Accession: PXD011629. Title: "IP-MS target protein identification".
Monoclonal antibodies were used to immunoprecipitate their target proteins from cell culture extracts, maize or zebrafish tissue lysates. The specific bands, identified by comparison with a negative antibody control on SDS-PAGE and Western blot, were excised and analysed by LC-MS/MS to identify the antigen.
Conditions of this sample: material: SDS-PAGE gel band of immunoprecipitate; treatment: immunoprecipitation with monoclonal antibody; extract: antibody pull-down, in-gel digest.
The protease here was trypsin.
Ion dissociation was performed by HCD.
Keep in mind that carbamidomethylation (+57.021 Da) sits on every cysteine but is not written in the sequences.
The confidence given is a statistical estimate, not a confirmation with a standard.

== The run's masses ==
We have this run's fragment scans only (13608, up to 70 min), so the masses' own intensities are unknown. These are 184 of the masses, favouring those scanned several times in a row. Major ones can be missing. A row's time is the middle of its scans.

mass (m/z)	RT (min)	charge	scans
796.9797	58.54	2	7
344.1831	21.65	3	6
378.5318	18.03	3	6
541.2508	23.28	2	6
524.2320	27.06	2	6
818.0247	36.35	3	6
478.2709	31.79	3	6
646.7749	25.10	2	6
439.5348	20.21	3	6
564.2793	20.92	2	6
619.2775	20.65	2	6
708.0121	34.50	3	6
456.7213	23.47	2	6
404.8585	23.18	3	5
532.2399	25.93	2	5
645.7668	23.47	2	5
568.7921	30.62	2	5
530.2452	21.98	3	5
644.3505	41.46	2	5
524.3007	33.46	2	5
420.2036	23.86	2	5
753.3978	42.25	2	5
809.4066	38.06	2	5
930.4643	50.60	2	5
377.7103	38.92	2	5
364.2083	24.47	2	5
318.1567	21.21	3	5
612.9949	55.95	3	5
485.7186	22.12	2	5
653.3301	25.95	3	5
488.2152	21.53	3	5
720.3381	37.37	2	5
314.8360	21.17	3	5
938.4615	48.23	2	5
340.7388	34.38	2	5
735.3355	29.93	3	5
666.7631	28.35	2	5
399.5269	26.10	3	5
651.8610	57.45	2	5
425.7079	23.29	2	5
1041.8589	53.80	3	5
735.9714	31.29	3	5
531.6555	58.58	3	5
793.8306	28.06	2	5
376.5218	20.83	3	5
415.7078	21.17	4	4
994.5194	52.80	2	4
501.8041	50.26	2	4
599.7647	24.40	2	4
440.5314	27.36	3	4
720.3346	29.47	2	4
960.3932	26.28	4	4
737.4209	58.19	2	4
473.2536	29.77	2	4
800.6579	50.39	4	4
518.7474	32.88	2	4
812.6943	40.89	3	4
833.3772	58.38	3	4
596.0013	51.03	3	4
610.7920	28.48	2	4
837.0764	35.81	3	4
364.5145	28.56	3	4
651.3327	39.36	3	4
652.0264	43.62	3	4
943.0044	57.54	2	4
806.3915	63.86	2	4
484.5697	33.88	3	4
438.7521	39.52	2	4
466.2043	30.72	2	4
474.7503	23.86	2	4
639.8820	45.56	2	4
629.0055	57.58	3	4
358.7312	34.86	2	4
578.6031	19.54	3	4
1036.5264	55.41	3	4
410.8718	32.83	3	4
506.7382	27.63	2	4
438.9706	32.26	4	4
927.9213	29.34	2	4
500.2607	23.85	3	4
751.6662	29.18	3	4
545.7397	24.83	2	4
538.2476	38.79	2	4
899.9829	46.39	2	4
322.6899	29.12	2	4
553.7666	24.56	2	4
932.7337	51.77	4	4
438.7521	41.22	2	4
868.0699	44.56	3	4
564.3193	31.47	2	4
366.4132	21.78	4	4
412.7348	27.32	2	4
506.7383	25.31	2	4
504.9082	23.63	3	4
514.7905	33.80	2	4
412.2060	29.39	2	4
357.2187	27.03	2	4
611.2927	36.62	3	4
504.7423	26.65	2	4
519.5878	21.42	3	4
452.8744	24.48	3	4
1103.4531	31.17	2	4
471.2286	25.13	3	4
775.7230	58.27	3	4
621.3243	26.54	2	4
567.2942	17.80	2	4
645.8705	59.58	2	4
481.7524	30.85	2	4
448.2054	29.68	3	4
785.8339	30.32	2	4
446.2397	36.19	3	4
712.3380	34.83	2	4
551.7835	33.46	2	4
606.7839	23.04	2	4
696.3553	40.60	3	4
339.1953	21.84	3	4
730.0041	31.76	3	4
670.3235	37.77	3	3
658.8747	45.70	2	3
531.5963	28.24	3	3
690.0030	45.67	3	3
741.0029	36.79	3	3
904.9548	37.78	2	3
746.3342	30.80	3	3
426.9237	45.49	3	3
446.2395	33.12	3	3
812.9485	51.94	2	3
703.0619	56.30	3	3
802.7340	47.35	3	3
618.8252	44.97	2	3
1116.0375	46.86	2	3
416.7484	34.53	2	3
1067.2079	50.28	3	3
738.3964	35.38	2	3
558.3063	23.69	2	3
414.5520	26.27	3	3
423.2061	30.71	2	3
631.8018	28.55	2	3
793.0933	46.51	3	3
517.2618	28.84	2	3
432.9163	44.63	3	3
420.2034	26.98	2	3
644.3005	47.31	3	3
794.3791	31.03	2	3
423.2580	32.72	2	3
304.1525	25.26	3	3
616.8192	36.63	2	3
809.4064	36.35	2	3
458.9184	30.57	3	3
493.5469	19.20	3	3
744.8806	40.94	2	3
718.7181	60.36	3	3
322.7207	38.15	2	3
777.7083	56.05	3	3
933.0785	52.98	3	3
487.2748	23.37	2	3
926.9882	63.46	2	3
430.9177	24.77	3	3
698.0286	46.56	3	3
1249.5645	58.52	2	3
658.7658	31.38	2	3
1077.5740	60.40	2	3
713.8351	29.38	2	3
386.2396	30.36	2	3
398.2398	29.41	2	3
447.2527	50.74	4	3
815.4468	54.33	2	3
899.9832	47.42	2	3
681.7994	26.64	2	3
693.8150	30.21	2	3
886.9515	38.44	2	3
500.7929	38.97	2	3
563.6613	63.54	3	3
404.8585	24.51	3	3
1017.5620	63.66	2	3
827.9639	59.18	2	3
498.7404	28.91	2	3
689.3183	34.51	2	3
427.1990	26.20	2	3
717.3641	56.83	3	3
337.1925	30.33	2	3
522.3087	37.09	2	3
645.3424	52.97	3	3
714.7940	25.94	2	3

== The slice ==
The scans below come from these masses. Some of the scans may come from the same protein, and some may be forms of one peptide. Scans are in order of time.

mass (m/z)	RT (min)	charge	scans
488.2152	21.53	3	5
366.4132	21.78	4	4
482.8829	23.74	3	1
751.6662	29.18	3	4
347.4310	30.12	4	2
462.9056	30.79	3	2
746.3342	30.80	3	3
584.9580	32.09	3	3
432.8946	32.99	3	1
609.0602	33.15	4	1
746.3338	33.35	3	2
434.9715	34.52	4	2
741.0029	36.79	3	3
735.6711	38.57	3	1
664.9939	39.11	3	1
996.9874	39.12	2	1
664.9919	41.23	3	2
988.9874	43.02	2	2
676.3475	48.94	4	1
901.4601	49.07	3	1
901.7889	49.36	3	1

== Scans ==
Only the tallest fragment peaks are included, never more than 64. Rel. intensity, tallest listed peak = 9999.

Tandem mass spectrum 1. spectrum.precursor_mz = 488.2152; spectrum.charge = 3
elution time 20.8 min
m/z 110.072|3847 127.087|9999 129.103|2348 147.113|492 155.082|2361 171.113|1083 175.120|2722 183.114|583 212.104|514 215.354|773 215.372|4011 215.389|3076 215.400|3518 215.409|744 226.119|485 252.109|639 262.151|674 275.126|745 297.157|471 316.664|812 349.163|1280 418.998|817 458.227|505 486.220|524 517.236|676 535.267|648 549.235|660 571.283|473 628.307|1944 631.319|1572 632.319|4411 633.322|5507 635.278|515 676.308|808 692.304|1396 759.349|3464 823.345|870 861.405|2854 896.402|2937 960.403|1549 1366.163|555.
Fragment matches: y1 +R at 175.120 | y5 at 635.278 | y6 +G at 692.304 | y7 +M at 823.345 | y8 +H at 960.403 | y9 2+ +H at 549.235 | b2 +GP at 155.082 | y5-CH4SO at 571.283 | y6-CH4SO at 628.307 | y7-CH4SO at 759.349 | y8-CH4SO at 896.402 | y9-CH4SO 2+ at 517.236 | a2 at 127.087 | internal PNH at 349.163 | internal PNHH at 486.220 | imm H at 110.072
Candidates, best first: {"GPPNHHMGPM(ox)SER": 0.95}
Protein: pre-mRNA 3' end processing protein WDR33 (WDR33, Q9C0J8, Homo sapiens)

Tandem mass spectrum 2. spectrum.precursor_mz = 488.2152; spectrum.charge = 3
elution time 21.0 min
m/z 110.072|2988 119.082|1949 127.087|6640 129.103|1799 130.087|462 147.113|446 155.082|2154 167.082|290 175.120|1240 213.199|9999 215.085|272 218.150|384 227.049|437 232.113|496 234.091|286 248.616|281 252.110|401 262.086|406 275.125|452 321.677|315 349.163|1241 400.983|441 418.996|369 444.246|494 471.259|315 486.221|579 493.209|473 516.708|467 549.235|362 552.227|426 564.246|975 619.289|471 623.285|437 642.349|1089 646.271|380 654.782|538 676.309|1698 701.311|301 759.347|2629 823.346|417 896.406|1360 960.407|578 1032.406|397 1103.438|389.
The same precursor as scan 1 and at about the same time. A modification may sit on another residue here, which would move the fragments between the two sites. Recurring here: scan 1's b2, y1, y7, y8 and y9 2+.
Fragment matches: y1 +R at 175.120 | y5 at 619.289 | y6 +G at 676.309 | y7 +M(ox) at 823.346 | y8 +H at 960.407 | y9 2+ +H at 549.235 | y11 2+ +PN at 654.782 | b2 +GP at 155.082 | y7-CH4SO at 759.347 | y8-CH4SO at 896.406 | y11-NH3 2+ at 646.271 | a2 at 127.087 | internal PNH at 349.163 | internal PNHH at 486.221 | imm H at 110.072
Candidates, best first: {"GPPNHHM(ox)GPMSER": 0.99}
Protein: pre-mRNA 3' end processing protein WDR33 (WDR33, Q9C0J8, Homo sapiens)
Probable co-eluting peptide: TCVADESHAGCEK (3+, m/z 488.53): y1 at 147.113 | b2 at 262.086 | y4 at 493.209 | y5 at 564.246 | y9 at 1032.406 | y10 at 1103.438

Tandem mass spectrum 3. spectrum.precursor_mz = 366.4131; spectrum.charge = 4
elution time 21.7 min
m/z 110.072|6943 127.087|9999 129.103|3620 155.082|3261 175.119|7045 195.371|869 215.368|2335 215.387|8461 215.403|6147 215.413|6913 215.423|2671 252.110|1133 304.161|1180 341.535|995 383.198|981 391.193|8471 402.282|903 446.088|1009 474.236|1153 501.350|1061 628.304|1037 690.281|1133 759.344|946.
Fragment matches: y1 +R at 175.119 | y2 +E at 304.161 | y3 +S at 391.193 | b2 +GP at 155.082 | y7-CH4SO at 759.344 | a2 at 127.087 | internal NH at 252.110 | internal PNHHM(ox)G at 690.281 | imm H at 110.072
Candidates, best first: {"GPPNHHM(ox)GPMSER": 0.50, "GPPNHHMGPM(ox)SER": 0.40}
The doubt is over which residue is modified.
Protein: pre-mRNA 3' end processing protein WDR33 (WDR33, Q9C0J8, Homo sapiens)

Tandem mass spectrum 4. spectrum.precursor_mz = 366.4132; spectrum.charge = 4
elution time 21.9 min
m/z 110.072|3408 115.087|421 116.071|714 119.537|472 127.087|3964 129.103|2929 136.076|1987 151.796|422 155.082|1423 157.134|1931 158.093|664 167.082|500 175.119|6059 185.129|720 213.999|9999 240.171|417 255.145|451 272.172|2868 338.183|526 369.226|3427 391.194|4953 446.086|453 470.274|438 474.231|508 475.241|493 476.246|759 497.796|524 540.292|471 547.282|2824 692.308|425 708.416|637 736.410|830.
Same neutral mass as scan 1, in a different charge state. The peaks in common include that scan's b2, y1 and y6.
Fragment matches: y1 +R at 175.119 | y3 +SE at 391.194 | y6 +GPM(ox) at 692.308 | b2 +GP at 155.082 | y1-NH3 at 158.093 | y4-CH4SO at 474.231 | a2 at 127.087 | imm H at 110.072
Candidates, best first: {"GPPNHHMGPM(ox)SER": 0.70, "GPPNHHM(ox)GPMSER": 0.20}
The doubt is over which residue is modified.
Protein: pre-mRNA 3' end processing protein WDR33 (WDR33, Q9C0J8, Homo sapiens)

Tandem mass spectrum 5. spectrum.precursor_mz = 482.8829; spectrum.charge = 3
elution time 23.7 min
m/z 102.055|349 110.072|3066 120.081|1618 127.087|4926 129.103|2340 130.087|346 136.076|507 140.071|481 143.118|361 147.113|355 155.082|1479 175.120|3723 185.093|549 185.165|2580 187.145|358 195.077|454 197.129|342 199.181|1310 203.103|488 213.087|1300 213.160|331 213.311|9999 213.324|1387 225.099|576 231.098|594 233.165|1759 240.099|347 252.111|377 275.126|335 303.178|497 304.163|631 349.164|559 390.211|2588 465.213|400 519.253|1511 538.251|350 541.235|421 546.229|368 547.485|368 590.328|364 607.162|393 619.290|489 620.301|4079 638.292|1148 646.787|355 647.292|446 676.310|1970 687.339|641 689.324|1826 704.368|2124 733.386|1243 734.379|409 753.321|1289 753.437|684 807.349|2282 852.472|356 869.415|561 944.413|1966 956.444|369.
Against scan 1, this peptide measures about 16.00 Da lighter. The peaks in common include that scan's b2 and y1. Moved by the same mass, divided by the ion's charge: scan 1's y5 to 619.290, y6 to 676.310, y7 to 807.349, y8 to 944.413, y9 2+ to 541.235.
Fragment matches: y1 +R at 175.120 | y2 +E at 304.163 | y5 +PMS at 619.290 | y6 +G at 676.310 | y7 +M at 807.349 | y8 +H at 944.413 | y9 2+ +H at 541.235 | y11 2+ +PN at 646.787 | b2 +GP at 155.082 | b7-H2O at 753.321 | a2 at 127.087 | internal PNH at 349.164 | imm E at 102.055 | imm H at 110.072 | y11 2+ 13C at 647.292
Candidates, best first: {"GPPNHHMGPMSER": 0.99}
Protein: pre-mRNA 3' end processing protein WDR33 (WDR33, Q9C0J8, Homo sapiens)

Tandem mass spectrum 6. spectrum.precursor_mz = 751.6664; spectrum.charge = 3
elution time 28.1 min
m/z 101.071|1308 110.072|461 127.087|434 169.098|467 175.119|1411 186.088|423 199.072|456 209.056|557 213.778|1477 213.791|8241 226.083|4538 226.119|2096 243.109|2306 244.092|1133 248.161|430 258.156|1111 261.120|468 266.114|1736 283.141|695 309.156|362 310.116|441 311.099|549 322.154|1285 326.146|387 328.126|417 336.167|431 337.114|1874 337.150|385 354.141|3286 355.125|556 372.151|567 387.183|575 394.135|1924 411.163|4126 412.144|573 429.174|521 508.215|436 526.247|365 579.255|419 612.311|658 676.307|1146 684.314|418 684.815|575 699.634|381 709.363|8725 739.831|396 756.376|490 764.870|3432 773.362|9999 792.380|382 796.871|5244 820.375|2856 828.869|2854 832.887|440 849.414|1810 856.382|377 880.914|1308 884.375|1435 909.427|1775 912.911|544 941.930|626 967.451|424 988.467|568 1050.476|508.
Fragment matches: y1 +R at 175.119 | y2 +M(ox) at 322.154 | y4 +QE at 579.255 | y5 +P at 676.307 | y6 +P at 773.362 | y6 2+ at 387.183 | y14 2+ at 828.869 | y16 2+ +PA at 912.911 | b2 +EN at 244.092 | b3 +Q at 372.151 | b4 +G at 429.174 | y2-CH4SO at 258.156 | y5-CH4SO at 612.311 | y6-CH4SO at 709.363 | y9-CH4SO at 1050.476 | y14-CH4SO 2+ at 796.871 | y16-CH4SO 2+ at 880.914 | b2-H2O at 226.083 | b3-H2O at 354.141 | b3-NH3 at 355.125 | b4-H2O at 411.163 | b4-NH3 at 412.144 | b5-H2O at 508.215 | internal GPA at 226.119 | internal QGP at 283.141 | imm Q at 101.071 | imm H at 110.072
Candidates, best first: {"ENQGPAPQGM(ox)IM(ox)GHPPQEM(ox)R": 0.75}
Protein: pre-mRNA 3' end processing protein WDR33 (WDR33, Q9C0J8, Homo sapiens), if the peptide is right

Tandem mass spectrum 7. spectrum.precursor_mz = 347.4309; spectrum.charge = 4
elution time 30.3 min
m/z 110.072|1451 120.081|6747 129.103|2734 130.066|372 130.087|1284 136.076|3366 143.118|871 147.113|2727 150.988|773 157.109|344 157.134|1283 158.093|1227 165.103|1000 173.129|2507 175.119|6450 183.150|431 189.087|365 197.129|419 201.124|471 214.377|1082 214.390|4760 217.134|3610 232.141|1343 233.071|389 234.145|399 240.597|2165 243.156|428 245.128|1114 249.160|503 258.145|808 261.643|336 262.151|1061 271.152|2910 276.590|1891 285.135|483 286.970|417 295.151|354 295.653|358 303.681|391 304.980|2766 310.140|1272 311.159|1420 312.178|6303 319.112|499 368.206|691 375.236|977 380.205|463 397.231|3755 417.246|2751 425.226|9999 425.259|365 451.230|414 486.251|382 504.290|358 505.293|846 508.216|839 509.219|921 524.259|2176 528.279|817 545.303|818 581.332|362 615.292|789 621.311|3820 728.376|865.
Fragment matches: y1 +R at 175.119 | y2 +H at 312.178 | y4 +PD at 524.259 | y5 +P at 621.311 | y5 2+ at 311.159 | b3 +RGG at 271.152 | b4 +P at 368.206 | b5 +G at 425.226 | b6 2+ +P at 261.643 | y1-H2O at 157.109 | y1-NH3 at 158.093 | y2-NH3 at 295.151 | a3 at 243.156 | a5 at 397.231 | internal PF-CO at 217.134 | internal PF at 245.128 | internal PPD at 310.140 | imm H at 110.072 | imm F at 120.081
Candidates, best first: {"RGGPGPPFPPDHR": 0.99}
Protein: pre-mRNA 3' end processing protein WDR33 (WDR33, Q9C0J8, Homo sapiens)

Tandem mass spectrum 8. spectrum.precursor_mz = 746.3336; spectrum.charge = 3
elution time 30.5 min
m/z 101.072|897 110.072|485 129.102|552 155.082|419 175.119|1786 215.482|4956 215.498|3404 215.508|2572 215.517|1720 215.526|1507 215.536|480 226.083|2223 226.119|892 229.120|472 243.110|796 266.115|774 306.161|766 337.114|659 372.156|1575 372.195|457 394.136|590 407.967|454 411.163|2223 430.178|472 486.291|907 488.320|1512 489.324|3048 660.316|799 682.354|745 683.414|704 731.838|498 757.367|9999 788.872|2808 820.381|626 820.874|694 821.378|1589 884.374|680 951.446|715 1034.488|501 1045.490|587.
Fragment matches: y1 +R at 175.119 | y2 +M at 306.161 | y5 +PQE at 660.316 | y6 +P at 757.367 | y8 +GH at 951.446 | y14 2+ at 820.874 | b3 +ENQ at 372.156 | y9-CH4SO at 1034.488 | y14-CH4SO 2+ at 788.872 | b2-H2O at 226.083 | b4-H2O at 411.163 | internal GPA at 226.119 | internal PQGM(ox) at 430.178 | imm Q at 101.072 | imm H at 110.072
Candidates, best first: {"ENQGPAPQGM(ox)IM(ox)GHPPQEMR": 0.90}
Protein: pre-mRNA 3' end processing protein WDR33 (WDR33, Q9C0J8, Homo sapiens)

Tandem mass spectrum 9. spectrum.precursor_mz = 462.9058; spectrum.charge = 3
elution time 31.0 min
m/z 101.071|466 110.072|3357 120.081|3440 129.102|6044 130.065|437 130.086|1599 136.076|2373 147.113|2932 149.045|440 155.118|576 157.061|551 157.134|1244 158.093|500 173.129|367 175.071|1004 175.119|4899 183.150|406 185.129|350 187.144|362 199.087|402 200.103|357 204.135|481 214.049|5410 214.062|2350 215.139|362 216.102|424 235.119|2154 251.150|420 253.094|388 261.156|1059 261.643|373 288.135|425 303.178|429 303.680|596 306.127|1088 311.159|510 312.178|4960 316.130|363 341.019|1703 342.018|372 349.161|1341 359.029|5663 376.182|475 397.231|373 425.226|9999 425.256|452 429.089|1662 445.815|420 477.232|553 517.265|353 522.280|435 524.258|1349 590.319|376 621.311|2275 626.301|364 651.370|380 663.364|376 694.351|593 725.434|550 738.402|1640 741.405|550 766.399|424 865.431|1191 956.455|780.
The same neutral mass as scan 7, at another charge. Shared peaks include scan 7's b5, b6 2+, y1, y2, y4, y5 and y5 2+.
Fragment matches: y1 +R at 175.119 | y2 +H at 312.178 | y4 +PD at 524.258 | y5 +P at 621.311 | y5 2+ at 311.159 | y7 +PF at 865.431 | b5 at 425.226 | b6 +P at 522.280 | b6 2+ at 261.643 | b8 +PF at 766.399 | y1-NH3 at 158.093 | y6-NH3 2+ at 376.182 | a5 at 397.231 | a8 at 738.402 | imm H at 110.072 | imm F at 120.081
Candidates, best first: {"RGGPGPPFPPDHR": 0.99}
Protein: pre-mRNA 3' end processing protein WDR33 (WDR33, Q9C0J8, Homo sapiens)

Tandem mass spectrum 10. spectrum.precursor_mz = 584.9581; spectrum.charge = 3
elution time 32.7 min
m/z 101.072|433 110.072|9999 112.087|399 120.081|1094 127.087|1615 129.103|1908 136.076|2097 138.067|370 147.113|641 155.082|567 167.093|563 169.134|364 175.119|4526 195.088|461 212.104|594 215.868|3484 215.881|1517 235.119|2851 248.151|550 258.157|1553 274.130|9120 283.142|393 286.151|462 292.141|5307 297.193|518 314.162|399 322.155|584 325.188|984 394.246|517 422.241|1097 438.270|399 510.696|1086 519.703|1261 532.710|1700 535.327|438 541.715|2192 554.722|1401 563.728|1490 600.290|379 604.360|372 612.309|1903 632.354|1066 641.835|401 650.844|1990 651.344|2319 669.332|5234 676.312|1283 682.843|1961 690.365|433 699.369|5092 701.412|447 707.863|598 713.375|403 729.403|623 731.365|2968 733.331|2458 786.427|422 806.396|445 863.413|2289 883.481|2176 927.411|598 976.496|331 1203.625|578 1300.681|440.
Fragment matches: y1 +R at 175.119 | y2 +M(ox) at 322.155 | y5 +PQE at 676.312 | y6 +G at 733.331 | y8 +GH at 927.411 | y13 2+ at 682.843 | y14 2+ +P at 731.365 | b2 +GP at 155.082 | b3 +H at 292.141 | b7 at 600.290 | b8 +L at 713.375 | b10 +LG at 883.481 | y2-CH4SO at 258.157 | y5-CH4SO at 612.309 | y6-CH4SO at 669.332 | y7-CH4SO at 806.396 | y8-CH4SO at 863.413 | y9-CH4SO at 976.496 | y12-CH4SO at 1203.625 | y13-CH4SO at 1300.681 | y13-CH4SO 2+ at 650.844 | y14-CH4SO 2+ at 699.369 | b3-H2O at 274.130 | a2 at 127.087 | internal GH-CO at 167.093 | internal GH at 195.088 | internal PGG at 212.104 | internal PH at 235.119 | internal GPQ at 283.142 | internal PGGL at 325.188 | internal PPGGL at 422.241 | internal PGGLL at 438.270 | internal PPGGLL at 535.327 | imm Q at 101.072 | imm H at 110.072 | imm R-NH3 at 112.087 | y13-CH4SO 2+ 13C at 651.344
Candidates, best first: {"GPHPPGGLLGHGPQEM(ox)R": 0.99}
Protein: pre-mRNA 3' end processing protein WDR33 (WDR33, Q9C0J8, Homo sapiens)

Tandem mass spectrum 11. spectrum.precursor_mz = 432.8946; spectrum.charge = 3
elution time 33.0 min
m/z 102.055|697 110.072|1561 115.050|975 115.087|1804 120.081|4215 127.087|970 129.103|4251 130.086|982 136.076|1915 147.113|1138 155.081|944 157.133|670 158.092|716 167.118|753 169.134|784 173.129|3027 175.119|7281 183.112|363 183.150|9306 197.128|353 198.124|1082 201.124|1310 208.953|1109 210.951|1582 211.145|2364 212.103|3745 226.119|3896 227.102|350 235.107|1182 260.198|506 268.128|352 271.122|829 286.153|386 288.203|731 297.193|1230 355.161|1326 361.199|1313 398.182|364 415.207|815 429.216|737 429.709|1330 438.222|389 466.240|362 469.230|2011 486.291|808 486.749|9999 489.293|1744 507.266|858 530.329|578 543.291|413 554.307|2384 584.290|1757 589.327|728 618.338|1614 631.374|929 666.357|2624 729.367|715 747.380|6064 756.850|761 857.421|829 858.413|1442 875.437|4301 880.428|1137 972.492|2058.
Fragment matches: y1 +R at 175.119 | y2 +W at 361.199 | y3 +K at 489.293 | y4 +E at 618.338 | y5 +E at 747.380 | y6 +Q at 875.437 | y6 2+ at 438.222 | y7 +P at 972.492 | y7 2+ at 486.749 | y8 2+ +L at 543.291 | b2 +GG at 115.050 | b3 +P at 212.103 | y1-NH3 at 158.092 | y5-H2O at 729.367 | y6-H2O at 857.421 | y6-NH3 at 858.413 | y6-H2O 2+ at 429.216 | y6-NH3 2+ at 429.709 | internal GP-CO at 127.087 | internal GP at 155.081 | internal PL-CO at 183.150 | internal PQ-CO at 198.124 | internal PL at 211.145 | internal PQ at 226.119 | internal PQE at 355.161 | imm E at 102.055
Candidates, best first: {"GGPLPQEEKWR": 0.99}
Protein: pre-mRNA 3' end processing protein WDR33 (WDR33, Q9C0J8, Homo sapiens)

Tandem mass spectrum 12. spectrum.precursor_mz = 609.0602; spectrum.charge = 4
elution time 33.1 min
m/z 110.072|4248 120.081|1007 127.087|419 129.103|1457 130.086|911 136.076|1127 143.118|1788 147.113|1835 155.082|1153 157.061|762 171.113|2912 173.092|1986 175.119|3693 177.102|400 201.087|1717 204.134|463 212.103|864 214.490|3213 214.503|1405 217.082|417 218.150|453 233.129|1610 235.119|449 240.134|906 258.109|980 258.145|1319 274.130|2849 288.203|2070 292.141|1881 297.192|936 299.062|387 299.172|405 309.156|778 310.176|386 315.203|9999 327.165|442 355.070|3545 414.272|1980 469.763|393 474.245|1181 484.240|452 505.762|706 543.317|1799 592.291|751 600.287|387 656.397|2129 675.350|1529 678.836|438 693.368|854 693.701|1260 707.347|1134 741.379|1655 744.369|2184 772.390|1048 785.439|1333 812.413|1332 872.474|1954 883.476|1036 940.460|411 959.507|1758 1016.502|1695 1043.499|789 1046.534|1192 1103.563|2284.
Compared with scan 10, this peptide measures about 680.36 Da heavier. The peaks in common include that scan's b2, b3, b7, b10 and y1.
Fragment matches: y1 +R at 175.119 | y2 +I at 288.203 | y11 2+ at 678.836 | y12 2+ +G at 707.347 | b2 +GP at 155.082 | b3 +H at 292.141 | b7 at 600.287 | b10 +LLG at 883.476 | y12-CH4SO 2+ at 675.350 | b3-H2O at 274.130 | a2 at 127.087 | internal PGG at 212.103 | internal PPGG at 309.156 | imm H at 110.072
Candidates, best first: {"GPHPPGGLLGHGPQEM(ox)RGPQEIR": 0.90}
Protein: pre-mRNA 3' end processing protein WDR33 (WDR33, Q9C0J8, Homo sapiens)

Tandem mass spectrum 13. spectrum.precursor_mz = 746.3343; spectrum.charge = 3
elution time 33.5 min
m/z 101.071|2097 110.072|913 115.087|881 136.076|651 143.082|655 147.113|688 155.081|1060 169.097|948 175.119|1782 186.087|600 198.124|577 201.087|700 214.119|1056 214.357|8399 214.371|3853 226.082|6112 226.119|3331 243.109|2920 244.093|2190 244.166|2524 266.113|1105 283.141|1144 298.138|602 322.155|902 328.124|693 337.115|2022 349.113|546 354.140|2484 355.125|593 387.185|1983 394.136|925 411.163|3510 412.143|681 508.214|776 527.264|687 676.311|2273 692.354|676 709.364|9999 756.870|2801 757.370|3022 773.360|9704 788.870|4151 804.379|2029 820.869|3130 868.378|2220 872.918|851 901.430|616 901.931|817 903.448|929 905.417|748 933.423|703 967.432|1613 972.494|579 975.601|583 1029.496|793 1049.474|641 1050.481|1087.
Fragment matches: y1 +R at 175.119 | y2 +M(ox) at 322.155 | y5 +PQE at 676.311 | y6 +P at 773.360 | y6 2+ at 387.185 | y8 +GH at 967.432 | y14 2+ at 820.869 | y17 2+ +GPA at 933.423 | b2 +EN at 244.093 | y6-CH4SO at 709.364 | y8-CH4SO at 903.448 | y9-CH4SO at 1050.481 | y14-CH4SO 2+ at 788.870 | y17-CH4SO 2+ at 901.430 | b2-H2O at 226.082 | b3-H2O at 354.140 | b3-NH3 at 355.125 | b4-H2O at 411.163 | b4-NH3 at 412.143 | b5-H2O at 508.214 | internal GPA at 226.119 | internal QGP at 283.141 | internal PQGMI at 527.264 | imm Q at 101.071 | imm H at 110.072 | y17-CH4SO 2+ 13C at 901.931
Candidates, best first: {"ENQGPAPQGMIM(ox)GHPPQEM(ox)R": 0.60, "ENQGPAPQGM(ox)IMGHPPQEM(ox)R": 0.30}
The doubt is over which residue is modified.
Protein: pre-mRNA 3' end processing protein WDR33 (WDR33, Q9C0J8, Homo sapiens)

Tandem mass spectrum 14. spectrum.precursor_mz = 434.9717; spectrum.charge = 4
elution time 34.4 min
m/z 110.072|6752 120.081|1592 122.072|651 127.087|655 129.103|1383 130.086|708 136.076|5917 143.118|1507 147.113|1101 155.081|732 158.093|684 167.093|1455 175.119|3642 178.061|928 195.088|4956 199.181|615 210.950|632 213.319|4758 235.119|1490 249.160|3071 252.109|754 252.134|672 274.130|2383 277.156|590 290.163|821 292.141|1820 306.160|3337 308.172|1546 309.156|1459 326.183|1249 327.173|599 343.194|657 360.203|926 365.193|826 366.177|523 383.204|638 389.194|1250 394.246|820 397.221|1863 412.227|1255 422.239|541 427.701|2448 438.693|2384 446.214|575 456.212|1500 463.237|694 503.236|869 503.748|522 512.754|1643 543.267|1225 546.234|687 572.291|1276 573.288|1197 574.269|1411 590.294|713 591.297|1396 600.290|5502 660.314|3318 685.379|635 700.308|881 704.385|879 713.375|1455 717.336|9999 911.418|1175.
Against scan 10, the neutral mass is about 15.99 Da lighter. Recurring here: that scan's b2, b3, b7, b8 and y1. Moved by the same mass: that scan's y2 to 306.160, y5 to 660.314, y6 to 717.336, y8 to 911.418.
Fragment matches: y1 +R at 175.119 | y2 +M at 306.160 | y5 +PQE at 660.314 | y6 +G at 717.336 | y7 2+ +H at 427.701 | y8 +G at 911.418 | y8 2+ at 456.212 | y9 2+ +L at 512.754 | b2 +GP at 155.081 | b3 +H at 292.141 | b4 +P at 389.194 | b6 +PG at 543.267 | b7 +G at 600.290 | b8 +L at 713.375 | y1-NH3 at 158.093 | y4-NH3 at 546.234 | y6-NH3 at 700.308 | y9-H2O 2+ at 503.748 | b3-H2O at 274.130 | a2 at 127.087 | a7 at 572.291 | a8 at 685.379 | internal GH-CO at 167.093 | internal GH at 195.088 | internal PH at 235.119 | internal GHG at 252.109 | internal PPG at 252.134 | internal LGH at 308.172 | internal PPGG at 309.156 | internal LGHG at 365.193 | internal PPGGL at 422.239 | imm H at 110.072
Candidates, best first: {"GPHPPGGLLGHGPQEMR": 0.99}
Protein: pre-mRNA 3' end processing protein WDR33 (WDR33, Q9C0J8, Homo sapiens)

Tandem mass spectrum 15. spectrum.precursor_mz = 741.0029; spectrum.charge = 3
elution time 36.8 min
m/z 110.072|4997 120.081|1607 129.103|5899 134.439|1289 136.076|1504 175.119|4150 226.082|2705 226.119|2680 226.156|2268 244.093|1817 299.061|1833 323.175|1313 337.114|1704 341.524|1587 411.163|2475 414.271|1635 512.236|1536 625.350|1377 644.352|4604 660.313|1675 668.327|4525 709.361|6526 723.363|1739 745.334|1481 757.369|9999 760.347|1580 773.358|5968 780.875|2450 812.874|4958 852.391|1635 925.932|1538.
Compared with scan 8, the neutral mass is about 15.99 Da lighter. Recurring here: scan 8's y1, y5 and y6. Shifted by that mass, divided by the ion's charge: that scan's y14 2+ to 812.874.
Fragment matches: y1 +R at 175.119 | y5 at 660.313 | y6 +P at 757.369 | y14 2+ at 812.874 | b2 +EN at 244.093 | y14-CH4SO 2+ at 780.875 | b2-H2O at 226.082 | b4-H2O at 411.163 | internal GPA at 226.119 | imm H at 110.072
Candidates, best first: {"ENQGPAPQGMIM(ox)GHPPQEMR": 0.70, "ENQGPAPQGM(ox)IMGHPPQEMR": 0.20}
The doubt is over which residue is modified.
Protein: pre-mRNA 3' end processing protein WDR33 (WDR33, Q9C0J8, Homo sapiens)

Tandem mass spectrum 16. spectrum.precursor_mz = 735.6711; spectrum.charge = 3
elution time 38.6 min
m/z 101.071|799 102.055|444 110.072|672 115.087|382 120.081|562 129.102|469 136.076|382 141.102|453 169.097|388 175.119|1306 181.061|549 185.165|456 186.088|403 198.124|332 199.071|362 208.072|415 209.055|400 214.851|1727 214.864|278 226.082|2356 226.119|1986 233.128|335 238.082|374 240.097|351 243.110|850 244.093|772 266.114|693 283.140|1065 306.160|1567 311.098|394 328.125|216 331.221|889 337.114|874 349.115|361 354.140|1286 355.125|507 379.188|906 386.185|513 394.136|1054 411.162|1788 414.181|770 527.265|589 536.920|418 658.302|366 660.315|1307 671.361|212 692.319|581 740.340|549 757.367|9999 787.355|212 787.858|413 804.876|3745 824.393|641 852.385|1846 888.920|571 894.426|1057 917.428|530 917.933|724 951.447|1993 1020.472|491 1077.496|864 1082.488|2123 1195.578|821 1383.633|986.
Against scan 8, this peptide measures about 31.99 Da lighter. The peaks in common include that scan's y1, y2, y5, y6 and y8. Shifted by that mass, divided by the ion's charge: that scan's y14 2+ to 804.876.
Fragment matches: y1 +R at 175.119 | y2 +M at 306.160 | y5 +PQE at 660.315 | y6 +P at 757.367 | y6 2+ at 379.188 | y7 +H at 894.426 | y8 +G at 951.447 | y9 +M at 1082.488 | y10 +I at 1195.578 | y12 +GM at 1383.633 | y12 2+ at 692.319 | y14 2+ +PQ at 804.876 | y16 2+ +PA at 888.920 | y17 2+ +G at 917.428 | b2 +EN at 244.093 | y6-NH3 at 740.340 | b2-H2O at 226.082 | b3-H2O at 354.140 | b3-NH3 at 355.125 | b4-H2O at 411.162 | a1 at 102.055 | internal PA-CO at 141.102 | internal PA at 169.097 | internal QG at 186.088 | internal PQ-CO at 198.124 | internal PQ at 226.119 | internal NQ at 243.110 | internal QGP at 283.140 | internal PQGM at 414.181 | internal PQGMI at 527.265 | internal PQGMIM at 658.302 | imm Q at 101.071 | imm H at 110.072 | y17 2+ 13C at 917.933
Candidates, best first: {"ENQGPAPQGMIMGHPPQEMR": 0.99}
Protein: pre-mRNA 3' end processing protein WDR33 (WDR33, Q9C0J8, Homo sapiens)

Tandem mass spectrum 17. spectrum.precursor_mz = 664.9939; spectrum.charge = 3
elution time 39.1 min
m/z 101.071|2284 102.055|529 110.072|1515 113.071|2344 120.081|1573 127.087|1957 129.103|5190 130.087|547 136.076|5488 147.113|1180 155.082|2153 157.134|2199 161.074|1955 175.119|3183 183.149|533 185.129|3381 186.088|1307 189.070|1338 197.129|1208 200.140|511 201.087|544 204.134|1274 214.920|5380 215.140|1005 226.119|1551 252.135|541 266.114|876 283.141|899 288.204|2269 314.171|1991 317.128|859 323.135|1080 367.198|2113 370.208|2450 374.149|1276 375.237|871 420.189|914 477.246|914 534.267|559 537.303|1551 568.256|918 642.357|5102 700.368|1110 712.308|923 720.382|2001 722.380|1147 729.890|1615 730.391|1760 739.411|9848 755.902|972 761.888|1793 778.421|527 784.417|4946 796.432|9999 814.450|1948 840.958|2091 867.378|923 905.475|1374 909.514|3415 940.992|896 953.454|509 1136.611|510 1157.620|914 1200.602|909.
Fragment matches: y1 +R at 175.119 | y2 +L at 288.204 | y5 +PQE at 642.357 | y6 +P at 739.411 | y6 2+ at 370.208 | y7 +G at 796.432 | y8 +L at 909.514 | y11 +GSM(ox) at 1200.602 | y14 2+ +PPQ at 761.888 | b2 +GM at 189.070 | b3 +Q at 317.128 | b4 +G at 374.149 | b6 +PP at 568.256 | y6-NH3 at 722.380 | y7-H2O at 778.421 | y11-CH4SO at 1136.611 | y14-CH4SO 2+ at 729.890 | a2 at 161.074 | internal GPP at 252.135 | internal QGP at 283.141 | internal PPPQG at 477.246 | imm Q at 101.071 | imm E at 102.055 | y14-CH4SO 2+ 13C at 730.391
Candidates, best first: {"GMQGPPPQGSM(ox)LGPPQELR": 0.99}
Protein: pre-mRNA 3' end processing protein WDR33 (WDR33, Q9C0J8, Homo sapiens)

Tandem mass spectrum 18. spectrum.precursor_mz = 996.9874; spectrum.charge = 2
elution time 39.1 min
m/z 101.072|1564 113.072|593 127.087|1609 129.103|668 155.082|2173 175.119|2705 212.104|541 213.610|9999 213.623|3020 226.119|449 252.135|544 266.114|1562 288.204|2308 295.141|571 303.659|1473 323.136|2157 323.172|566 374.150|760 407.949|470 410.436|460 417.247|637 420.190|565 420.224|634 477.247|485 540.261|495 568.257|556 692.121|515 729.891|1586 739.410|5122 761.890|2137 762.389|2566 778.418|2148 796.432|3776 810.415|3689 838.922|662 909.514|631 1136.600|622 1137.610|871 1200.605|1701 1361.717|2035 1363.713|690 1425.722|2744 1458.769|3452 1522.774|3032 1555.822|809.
Same neutral mass as scan 17, in a different charge state and at about the same time. Recurring here: scan 17's b6, y1, y2, y6, y7, y8, y11 and y14 2+.
Fragment matches: y1 +R at 175.119 | y2 +L at 288.204 | y3 +E at 417.247 | y6 +PPQ at 739.410 | y7 +G at 796.432 | y8 +L at 909.514 | y11 +GSM(ox) at 1200.605 | y13 +PQ at 1425.722 | y14 +P at 1522.774 | y14 2+ at 761.890 | y15 2+ +P at 810.415 | y16 2+ +G at 838.922 | b4 at 374.150 | b6 +PP at 568.257 | y7-H2O at 778.418 | y11-CH4SO at 1136.600 | y13-CH4SO at 1361.717 | y14-CH4SO at 1458.769 | y14-CH4SO 2+ at 729.891 | y15-CH4SO at 1555.822 | a6 at 540.261 | internal GP-CO at 127.087 | internal GP at 155.082 | internal PQ at 226.119 | internal GPP at 252.135 | internal PPQ at 323.172 | internal PPPQ at 420.224 | internal PPPQG at 477.247 | imm Q at 101.072 | y14 2+ 13C at 762.389 | y11-CH4SO 13C at 1137.610
Candidates, best first: {"GMQGPPPQGSM(ox)LGPPQELR": 0.99}
Protein: pre-mRNA 3' end processing protein WDR33 (WDR33, Q9C0J8, Homo sapiens)

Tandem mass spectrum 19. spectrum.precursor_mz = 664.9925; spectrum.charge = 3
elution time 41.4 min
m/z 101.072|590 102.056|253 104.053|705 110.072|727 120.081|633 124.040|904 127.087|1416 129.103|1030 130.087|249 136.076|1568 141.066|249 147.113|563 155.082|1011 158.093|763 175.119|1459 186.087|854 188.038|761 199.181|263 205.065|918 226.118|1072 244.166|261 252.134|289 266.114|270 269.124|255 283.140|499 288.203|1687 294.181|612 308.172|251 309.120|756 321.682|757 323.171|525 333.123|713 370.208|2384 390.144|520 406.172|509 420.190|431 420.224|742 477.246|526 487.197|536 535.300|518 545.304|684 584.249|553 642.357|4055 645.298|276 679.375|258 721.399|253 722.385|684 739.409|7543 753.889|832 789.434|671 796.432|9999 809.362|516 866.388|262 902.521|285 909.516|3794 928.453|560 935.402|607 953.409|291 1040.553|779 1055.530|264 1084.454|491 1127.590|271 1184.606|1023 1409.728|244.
The same precursor as scan 17, but 2 min later. A modification may sit on another residue here, which would move the fragments between the two sites. The peaks in common include that scan's y1, y2, y5, y6, y6 2+, y7 and y8.
Fragment matches: y1 +R at 175.119 | y2 +L at 288.203 | y4 +QE at 545.304 | y5 +P at 642.357 | y5 2+ at 321.682 | y6 +P at 739.409 | y6 2+ at 370.208 | y7 +G at 796.432 | y8 +L at 909.516 | y9 +M at 1040.553 | y10 +S at 1127.590 | y11 +G at 1184.606 | y13 +PQ at 1409.728 | y14 2+ +P at 753.889 | b2 +GM(ox) at 205.065 | b3 +Q at 333.123 | b4 +G at 390.144 | b5 +P at 487.197 | b6 +P at 584.249 | b8 +PQ at 809.362 | b9 +G at 866.388 | b10 +S at 953.409 | b11 +M at 1084.454 | y1-NH3 at 158.093 | y6-H2O at 721.399 | y6-NH3 at 722.385 | b2-CH4SO at 141.066 | b3-CH4SO at 269.124 | b10-H2O at 935.402 | internal GP-CO at 127.087 | internal GP at 155.082 | internal QG at 186.087 | internal PQ at 226.118 | internal GPP at 252.134 | internal QGP at 283.140 | internal PPQ at 323.171 | internal PPPQ at 420.224 | internal PPPQG at 477.246 | imm Q at 101.072 | imm E at 102.056 | imm M at 104.053
Candidates, best first: {"GM(ox)QGPPPQGSMLGPPQELR": 0.99}
Protein: pre-mRNA 3' end processing protein WDR33 (WDR33, Q9C0J8, Homo sapiens)

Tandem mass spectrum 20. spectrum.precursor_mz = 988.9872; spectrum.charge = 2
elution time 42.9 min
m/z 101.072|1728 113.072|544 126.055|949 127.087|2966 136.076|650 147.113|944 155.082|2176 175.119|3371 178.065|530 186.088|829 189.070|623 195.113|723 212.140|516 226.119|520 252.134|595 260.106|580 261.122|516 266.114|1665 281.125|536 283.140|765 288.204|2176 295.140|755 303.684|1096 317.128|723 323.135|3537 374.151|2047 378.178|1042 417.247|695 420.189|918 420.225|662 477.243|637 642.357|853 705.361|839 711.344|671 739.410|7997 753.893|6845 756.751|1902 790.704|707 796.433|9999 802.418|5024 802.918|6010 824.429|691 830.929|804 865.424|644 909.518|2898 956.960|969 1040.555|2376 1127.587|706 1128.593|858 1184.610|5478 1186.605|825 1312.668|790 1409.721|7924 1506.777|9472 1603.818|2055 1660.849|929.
Compared with scan 19, the neutral mass is about 16.00 Da lighter. Recurring here: scan 19's y6, y7, y8, y9, y10, y11, y13 and y14 2+. Moved by the same mass: that scan's b2 to 189.070, b3 to 317.128, b4 to 374.151.
Fragment matches: y1 +R at 175.119 | y2 +L at 288.204 | y3 +E at 417.247 | y5 +PQ at 642.357 | y6 +P at 739.410 | y7 +G at 796.433 | y8 +L at 909.518 | y9 +M at 1040.555 | y10 +S at 1127.587 | y11 +G at 1184.610 | y12 +Q at 1312.668 | y13 +P at 1409.721 | y13 2+ at 705.361 | y14 +P at 1506.777 | y14 2+ at 753.893 | y15 +P at 1603.818 | y15 2+ at 802.418 | y16 +G at 1660.849 | y16 2+ at 830.929 | b2 +GM at 189.070 | b3 +Q at 317.128 | b4 +G at 374.151 | internal GP-CO at 127.087 | internal GP at 155.082 | internal QG at 186.088 | internal PP at 195.113 | internal PQ at 226.119 | internal GPP at 252.134 | internal MQ at 260.106 | internal QGP at 283.140 | internal PPPQ at 420.225 | internal PPPQG at 477.243 | imm Q at 101.072 | y15 2+ 13C at 802.918 | y10 13C at 1128.593
Candidates, best first: {"GMQGPPPQGSMLGPPQELR": 0.99}
Protein: pre-mRNA 3' end processing protein WDR33 (WDR33, Q9C0J8, Homo sapiens)

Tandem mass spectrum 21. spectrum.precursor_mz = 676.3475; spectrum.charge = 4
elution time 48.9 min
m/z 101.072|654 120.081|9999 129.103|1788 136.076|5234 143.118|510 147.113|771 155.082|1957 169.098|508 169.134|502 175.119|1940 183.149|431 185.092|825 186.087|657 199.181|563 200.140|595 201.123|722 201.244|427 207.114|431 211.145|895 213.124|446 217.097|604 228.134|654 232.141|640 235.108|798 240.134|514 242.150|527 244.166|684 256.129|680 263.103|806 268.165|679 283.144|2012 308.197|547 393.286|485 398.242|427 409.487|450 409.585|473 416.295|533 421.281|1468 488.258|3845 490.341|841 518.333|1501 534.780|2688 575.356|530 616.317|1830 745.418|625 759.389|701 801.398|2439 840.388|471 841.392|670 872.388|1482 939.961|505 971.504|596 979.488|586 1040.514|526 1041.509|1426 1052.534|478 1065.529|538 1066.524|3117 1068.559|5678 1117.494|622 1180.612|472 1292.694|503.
Fragment matches: y1 +R at 175.119 | y2 +G at 232.141 | y5 +GAQ at 488.258 | y6 +Q at 616.317 | y8 +GQ at 801.398 | y10 +GL at 971.504 | y11 +P at 1068.559 | y11 2+ at 534.780 | b2 +AP at 169.098 | b8 at 872.388 | b11 +STG at 1117.494 | internal GP at 155.082 | internal PL-CO at 183.149 | internal GQ at 186.087 | internal PL at 211.145 | internal GLG at 228.134 | internal TGP at 256.129 | internal IPG at 268.165 | internal PPL at 308.197 | internal PPLI at 421.281 | internal PPPLI at 518.333 | internal PPLIPG at 575.356 | imm Q at 101.072 | imm F at 120.081
Candidates, best first: {"APFNQEGQSTGPPPLIPGLGQQGAQGR": 0.90}
Protein: pre-mRNA 3' end processing protein WDR33 (WDR33, Q9C0J8, Homo sapiens)

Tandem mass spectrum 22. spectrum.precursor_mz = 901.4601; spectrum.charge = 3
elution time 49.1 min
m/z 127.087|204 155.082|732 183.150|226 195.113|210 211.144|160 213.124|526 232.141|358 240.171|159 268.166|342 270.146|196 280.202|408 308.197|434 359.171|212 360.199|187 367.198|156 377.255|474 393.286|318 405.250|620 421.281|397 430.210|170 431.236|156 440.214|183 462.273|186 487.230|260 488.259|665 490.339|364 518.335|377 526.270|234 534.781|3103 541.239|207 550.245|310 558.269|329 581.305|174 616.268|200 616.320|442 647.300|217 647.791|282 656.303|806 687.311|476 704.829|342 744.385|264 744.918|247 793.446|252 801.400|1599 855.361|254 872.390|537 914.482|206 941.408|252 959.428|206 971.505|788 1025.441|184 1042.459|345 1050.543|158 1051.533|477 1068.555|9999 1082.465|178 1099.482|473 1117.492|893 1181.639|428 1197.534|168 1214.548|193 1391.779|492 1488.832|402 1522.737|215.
The same neutral mass as scan 21, at another charge and at about the same time. Shared peaks include that scan's b11, y2, y5, y6, y8, y10, y11 and y11 2+.
Fragment matches: y2 +GR at 232.141 | y3 +Q at 360.199 | y4 +A at 431.236 | y5 +G at 488.259 | y6 +Q at 616.320 | y8 +GQ at 801.400 | y9 +L at 914.482 | y10 +G at 971.505 | y11 +P at 1068.555 | y11 2+ at 534.781 | y12 +I at 1181.639 | y14 +PL at 1391.779 | y15 +P at 1488.832 | y15 2+ at 744.918 | y16 2+ +P at 793.446 | b4 at 430.210 | b5 +Q at 558.269 | b6 +E at 687.311 | b8 +GQ at 872.390 | b9 +S at 959.428 | b11 +TG at 1117.492 | b12 +P at 1214.548 | y11-NH3 at 1051.533 | y11-NH3 2+ at 526.270 | b5-NH3 at 541.239 | b8-NH3 at 855.361 | b9-H2O at 941.408 | b10-H2O at 1042.459 | b11-H2O at 1099.482 | internal GP-CO at 127.087 | internal GP at 155.082 | internal PL-CO at 183.150 | internal PP at 195.113 | internal PL at 211.144 | internal IPG at 268.166 | internal PPL at 308.197 | internal PFN at 359.171 | internal PPPL at 405.250 | internal PPLI at 421.281 | internal PFNQ at 487.230 | internal PPPLI at 518.335 | internal PGLGQQ at 581.305
Candidates, best first: {"APFNQEGQSTGPPPLIPGLGQQGAQGR": 0.99}
Protein: pre-mRNA 3' end processing protein WDR33 (WDR33, Q9C0J8, Homo sapiens)

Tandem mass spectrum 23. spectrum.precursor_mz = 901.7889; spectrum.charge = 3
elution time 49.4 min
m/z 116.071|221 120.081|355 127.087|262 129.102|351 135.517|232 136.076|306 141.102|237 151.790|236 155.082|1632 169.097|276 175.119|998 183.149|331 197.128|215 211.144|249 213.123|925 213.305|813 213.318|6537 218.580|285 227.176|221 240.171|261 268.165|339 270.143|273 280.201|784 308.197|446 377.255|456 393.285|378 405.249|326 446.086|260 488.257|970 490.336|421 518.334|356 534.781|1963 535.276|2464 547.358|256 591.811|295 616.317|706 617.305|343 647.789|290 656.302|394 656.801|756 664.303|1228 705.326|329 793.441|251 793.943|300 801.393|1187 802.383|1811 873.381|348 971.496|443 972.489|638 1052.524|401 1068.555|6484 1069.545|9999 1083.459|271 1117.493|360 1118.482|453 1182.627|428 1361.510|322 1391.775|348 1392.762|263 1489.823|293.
Against scan 21, this peptide measures about 0.98 Da heavier. The peaks in common include that scan's b2, b11, y1, y5 and y6. Moved by the same mass, divided by the ion's charge: that scan's y8 to 802.383, y10 to 972.489, y11 to 1069.545, y11 2+ to 535.276.
Fragment matches: y1 +R at 175.119 | y5 at 488.257 | y6 +Q at 616.317 | y8 +GQ(deam) at 802.383 | y10 +GL at 972.489 | y11 +P at 1069.545 | y11 2+ at 535.276 | y12 +I at 1182.627 | y12 2+ at 591.811 | y14 +PL at 1392.762 | y15 +P at 1489.823 | y16 2+ +P at 793.943 | b2 +AP at 169.097 | b11 at 1117.493 | y11-NH3 at 1052.524 | a2 at 141.102 | internal IPG at 268.165 | internal PPL at 308.197 | internal PPPL at 405.249 | internal PPPLI at 518.334 | imm F at 120.081
Candidates, best first: {"APFNQEGQSTGPPPLIPGLGQ(deam)QGAQGR": 0.70, "APFNQEGQSTGPPPLIPGLGQQ(deam)GAQGR": 0.20}
The doubt is over which residue is modified.
Protein: pre-mRNA 3' end processing protein WDR33 (WDR33, Q9C0J8, Homo sapiens)

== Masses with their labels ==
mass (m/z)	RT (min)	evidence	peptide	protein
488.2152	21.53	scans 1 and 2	GPPNHHM(ox)GPMSER	WDR33
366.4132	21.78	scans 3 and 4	GPPNHHMGPM(ox)SER (site uncertain)	WDR33
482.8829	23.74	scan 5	GPPNHHMGPMSER	WDR33
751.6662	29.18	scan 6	ENQGPAPQGM(ox)IM(ox)GHPPQEM(ox)R (uncertain)	WDR33, if the peptide is right
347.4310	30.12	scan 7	RGGPGPPFPPDHR	WDR33
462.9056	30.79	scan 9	RGGPGPPFPPDHR	WDR33
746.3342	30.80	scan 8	ENQGPAPQGM(ox)IM(ox)GHPPQEMR	WDR33
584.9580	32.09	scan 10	GPHPPGGLLGHGPQEM(ox)R	WDR33
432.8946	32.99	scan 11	GGPLPQEEKWR	WDR33
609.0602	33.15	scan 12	GPHPPGGLLGHGPQEM(ox)RGPQEIR	WDR33
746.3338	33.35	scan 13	ENQGPAPQGMIM(ox)GHPPQEM(ox)R (site uncertain)	WDR33
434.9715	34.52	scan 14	GPHPPGGLLGHGPQEMR	WDR33
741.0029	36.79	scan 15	ENQGPAPQGMIM(ox)GHPPQEMR (site uncertain)	WDR33
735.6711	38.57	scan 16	ENQGPAPQGMIMGHPPQEMR	WDR33
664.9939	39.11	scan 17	GMQGPPPQGSM(ox)LGPPQELR	WDR33
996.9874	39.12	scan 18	GMQGPPPQGSM(ox)LGPPQELR	WDR33
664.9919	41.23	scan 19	GM(ox)QGPPPQGSMLGPPQELR	WDR33
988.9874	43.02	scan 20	GMQGPPPQGSMLGPPQELR	WDR33
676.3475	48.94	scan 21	APFNQEGQSTGPPPLIPGLGQQGAQGR	WDR33
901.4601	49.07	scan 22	APFNQEGQSTGPPPLIPGLGQQGAQGR	WDR33
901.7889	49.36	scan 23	APFNQEGQSTGPPPLIPGLGQ(deam)QGAQGR (site uncertain)	WDR33

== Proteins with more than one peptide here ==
- Scans 1, 2, 3, 4, 5, 7, 8, 9, 10, 11, 12, 13, 14, 15, 16, 17, 18, 19, 20, 21, 22 and 23: 8 peptides of pre-mRNA 3' end processing protein WDR33 (WDR33, Q9C0J8, Homo sapiens). These scans cover residues 792-853, 916-942, 961-973 and 1036-1059 of its 1336 residues. Scan 6 may belong here too.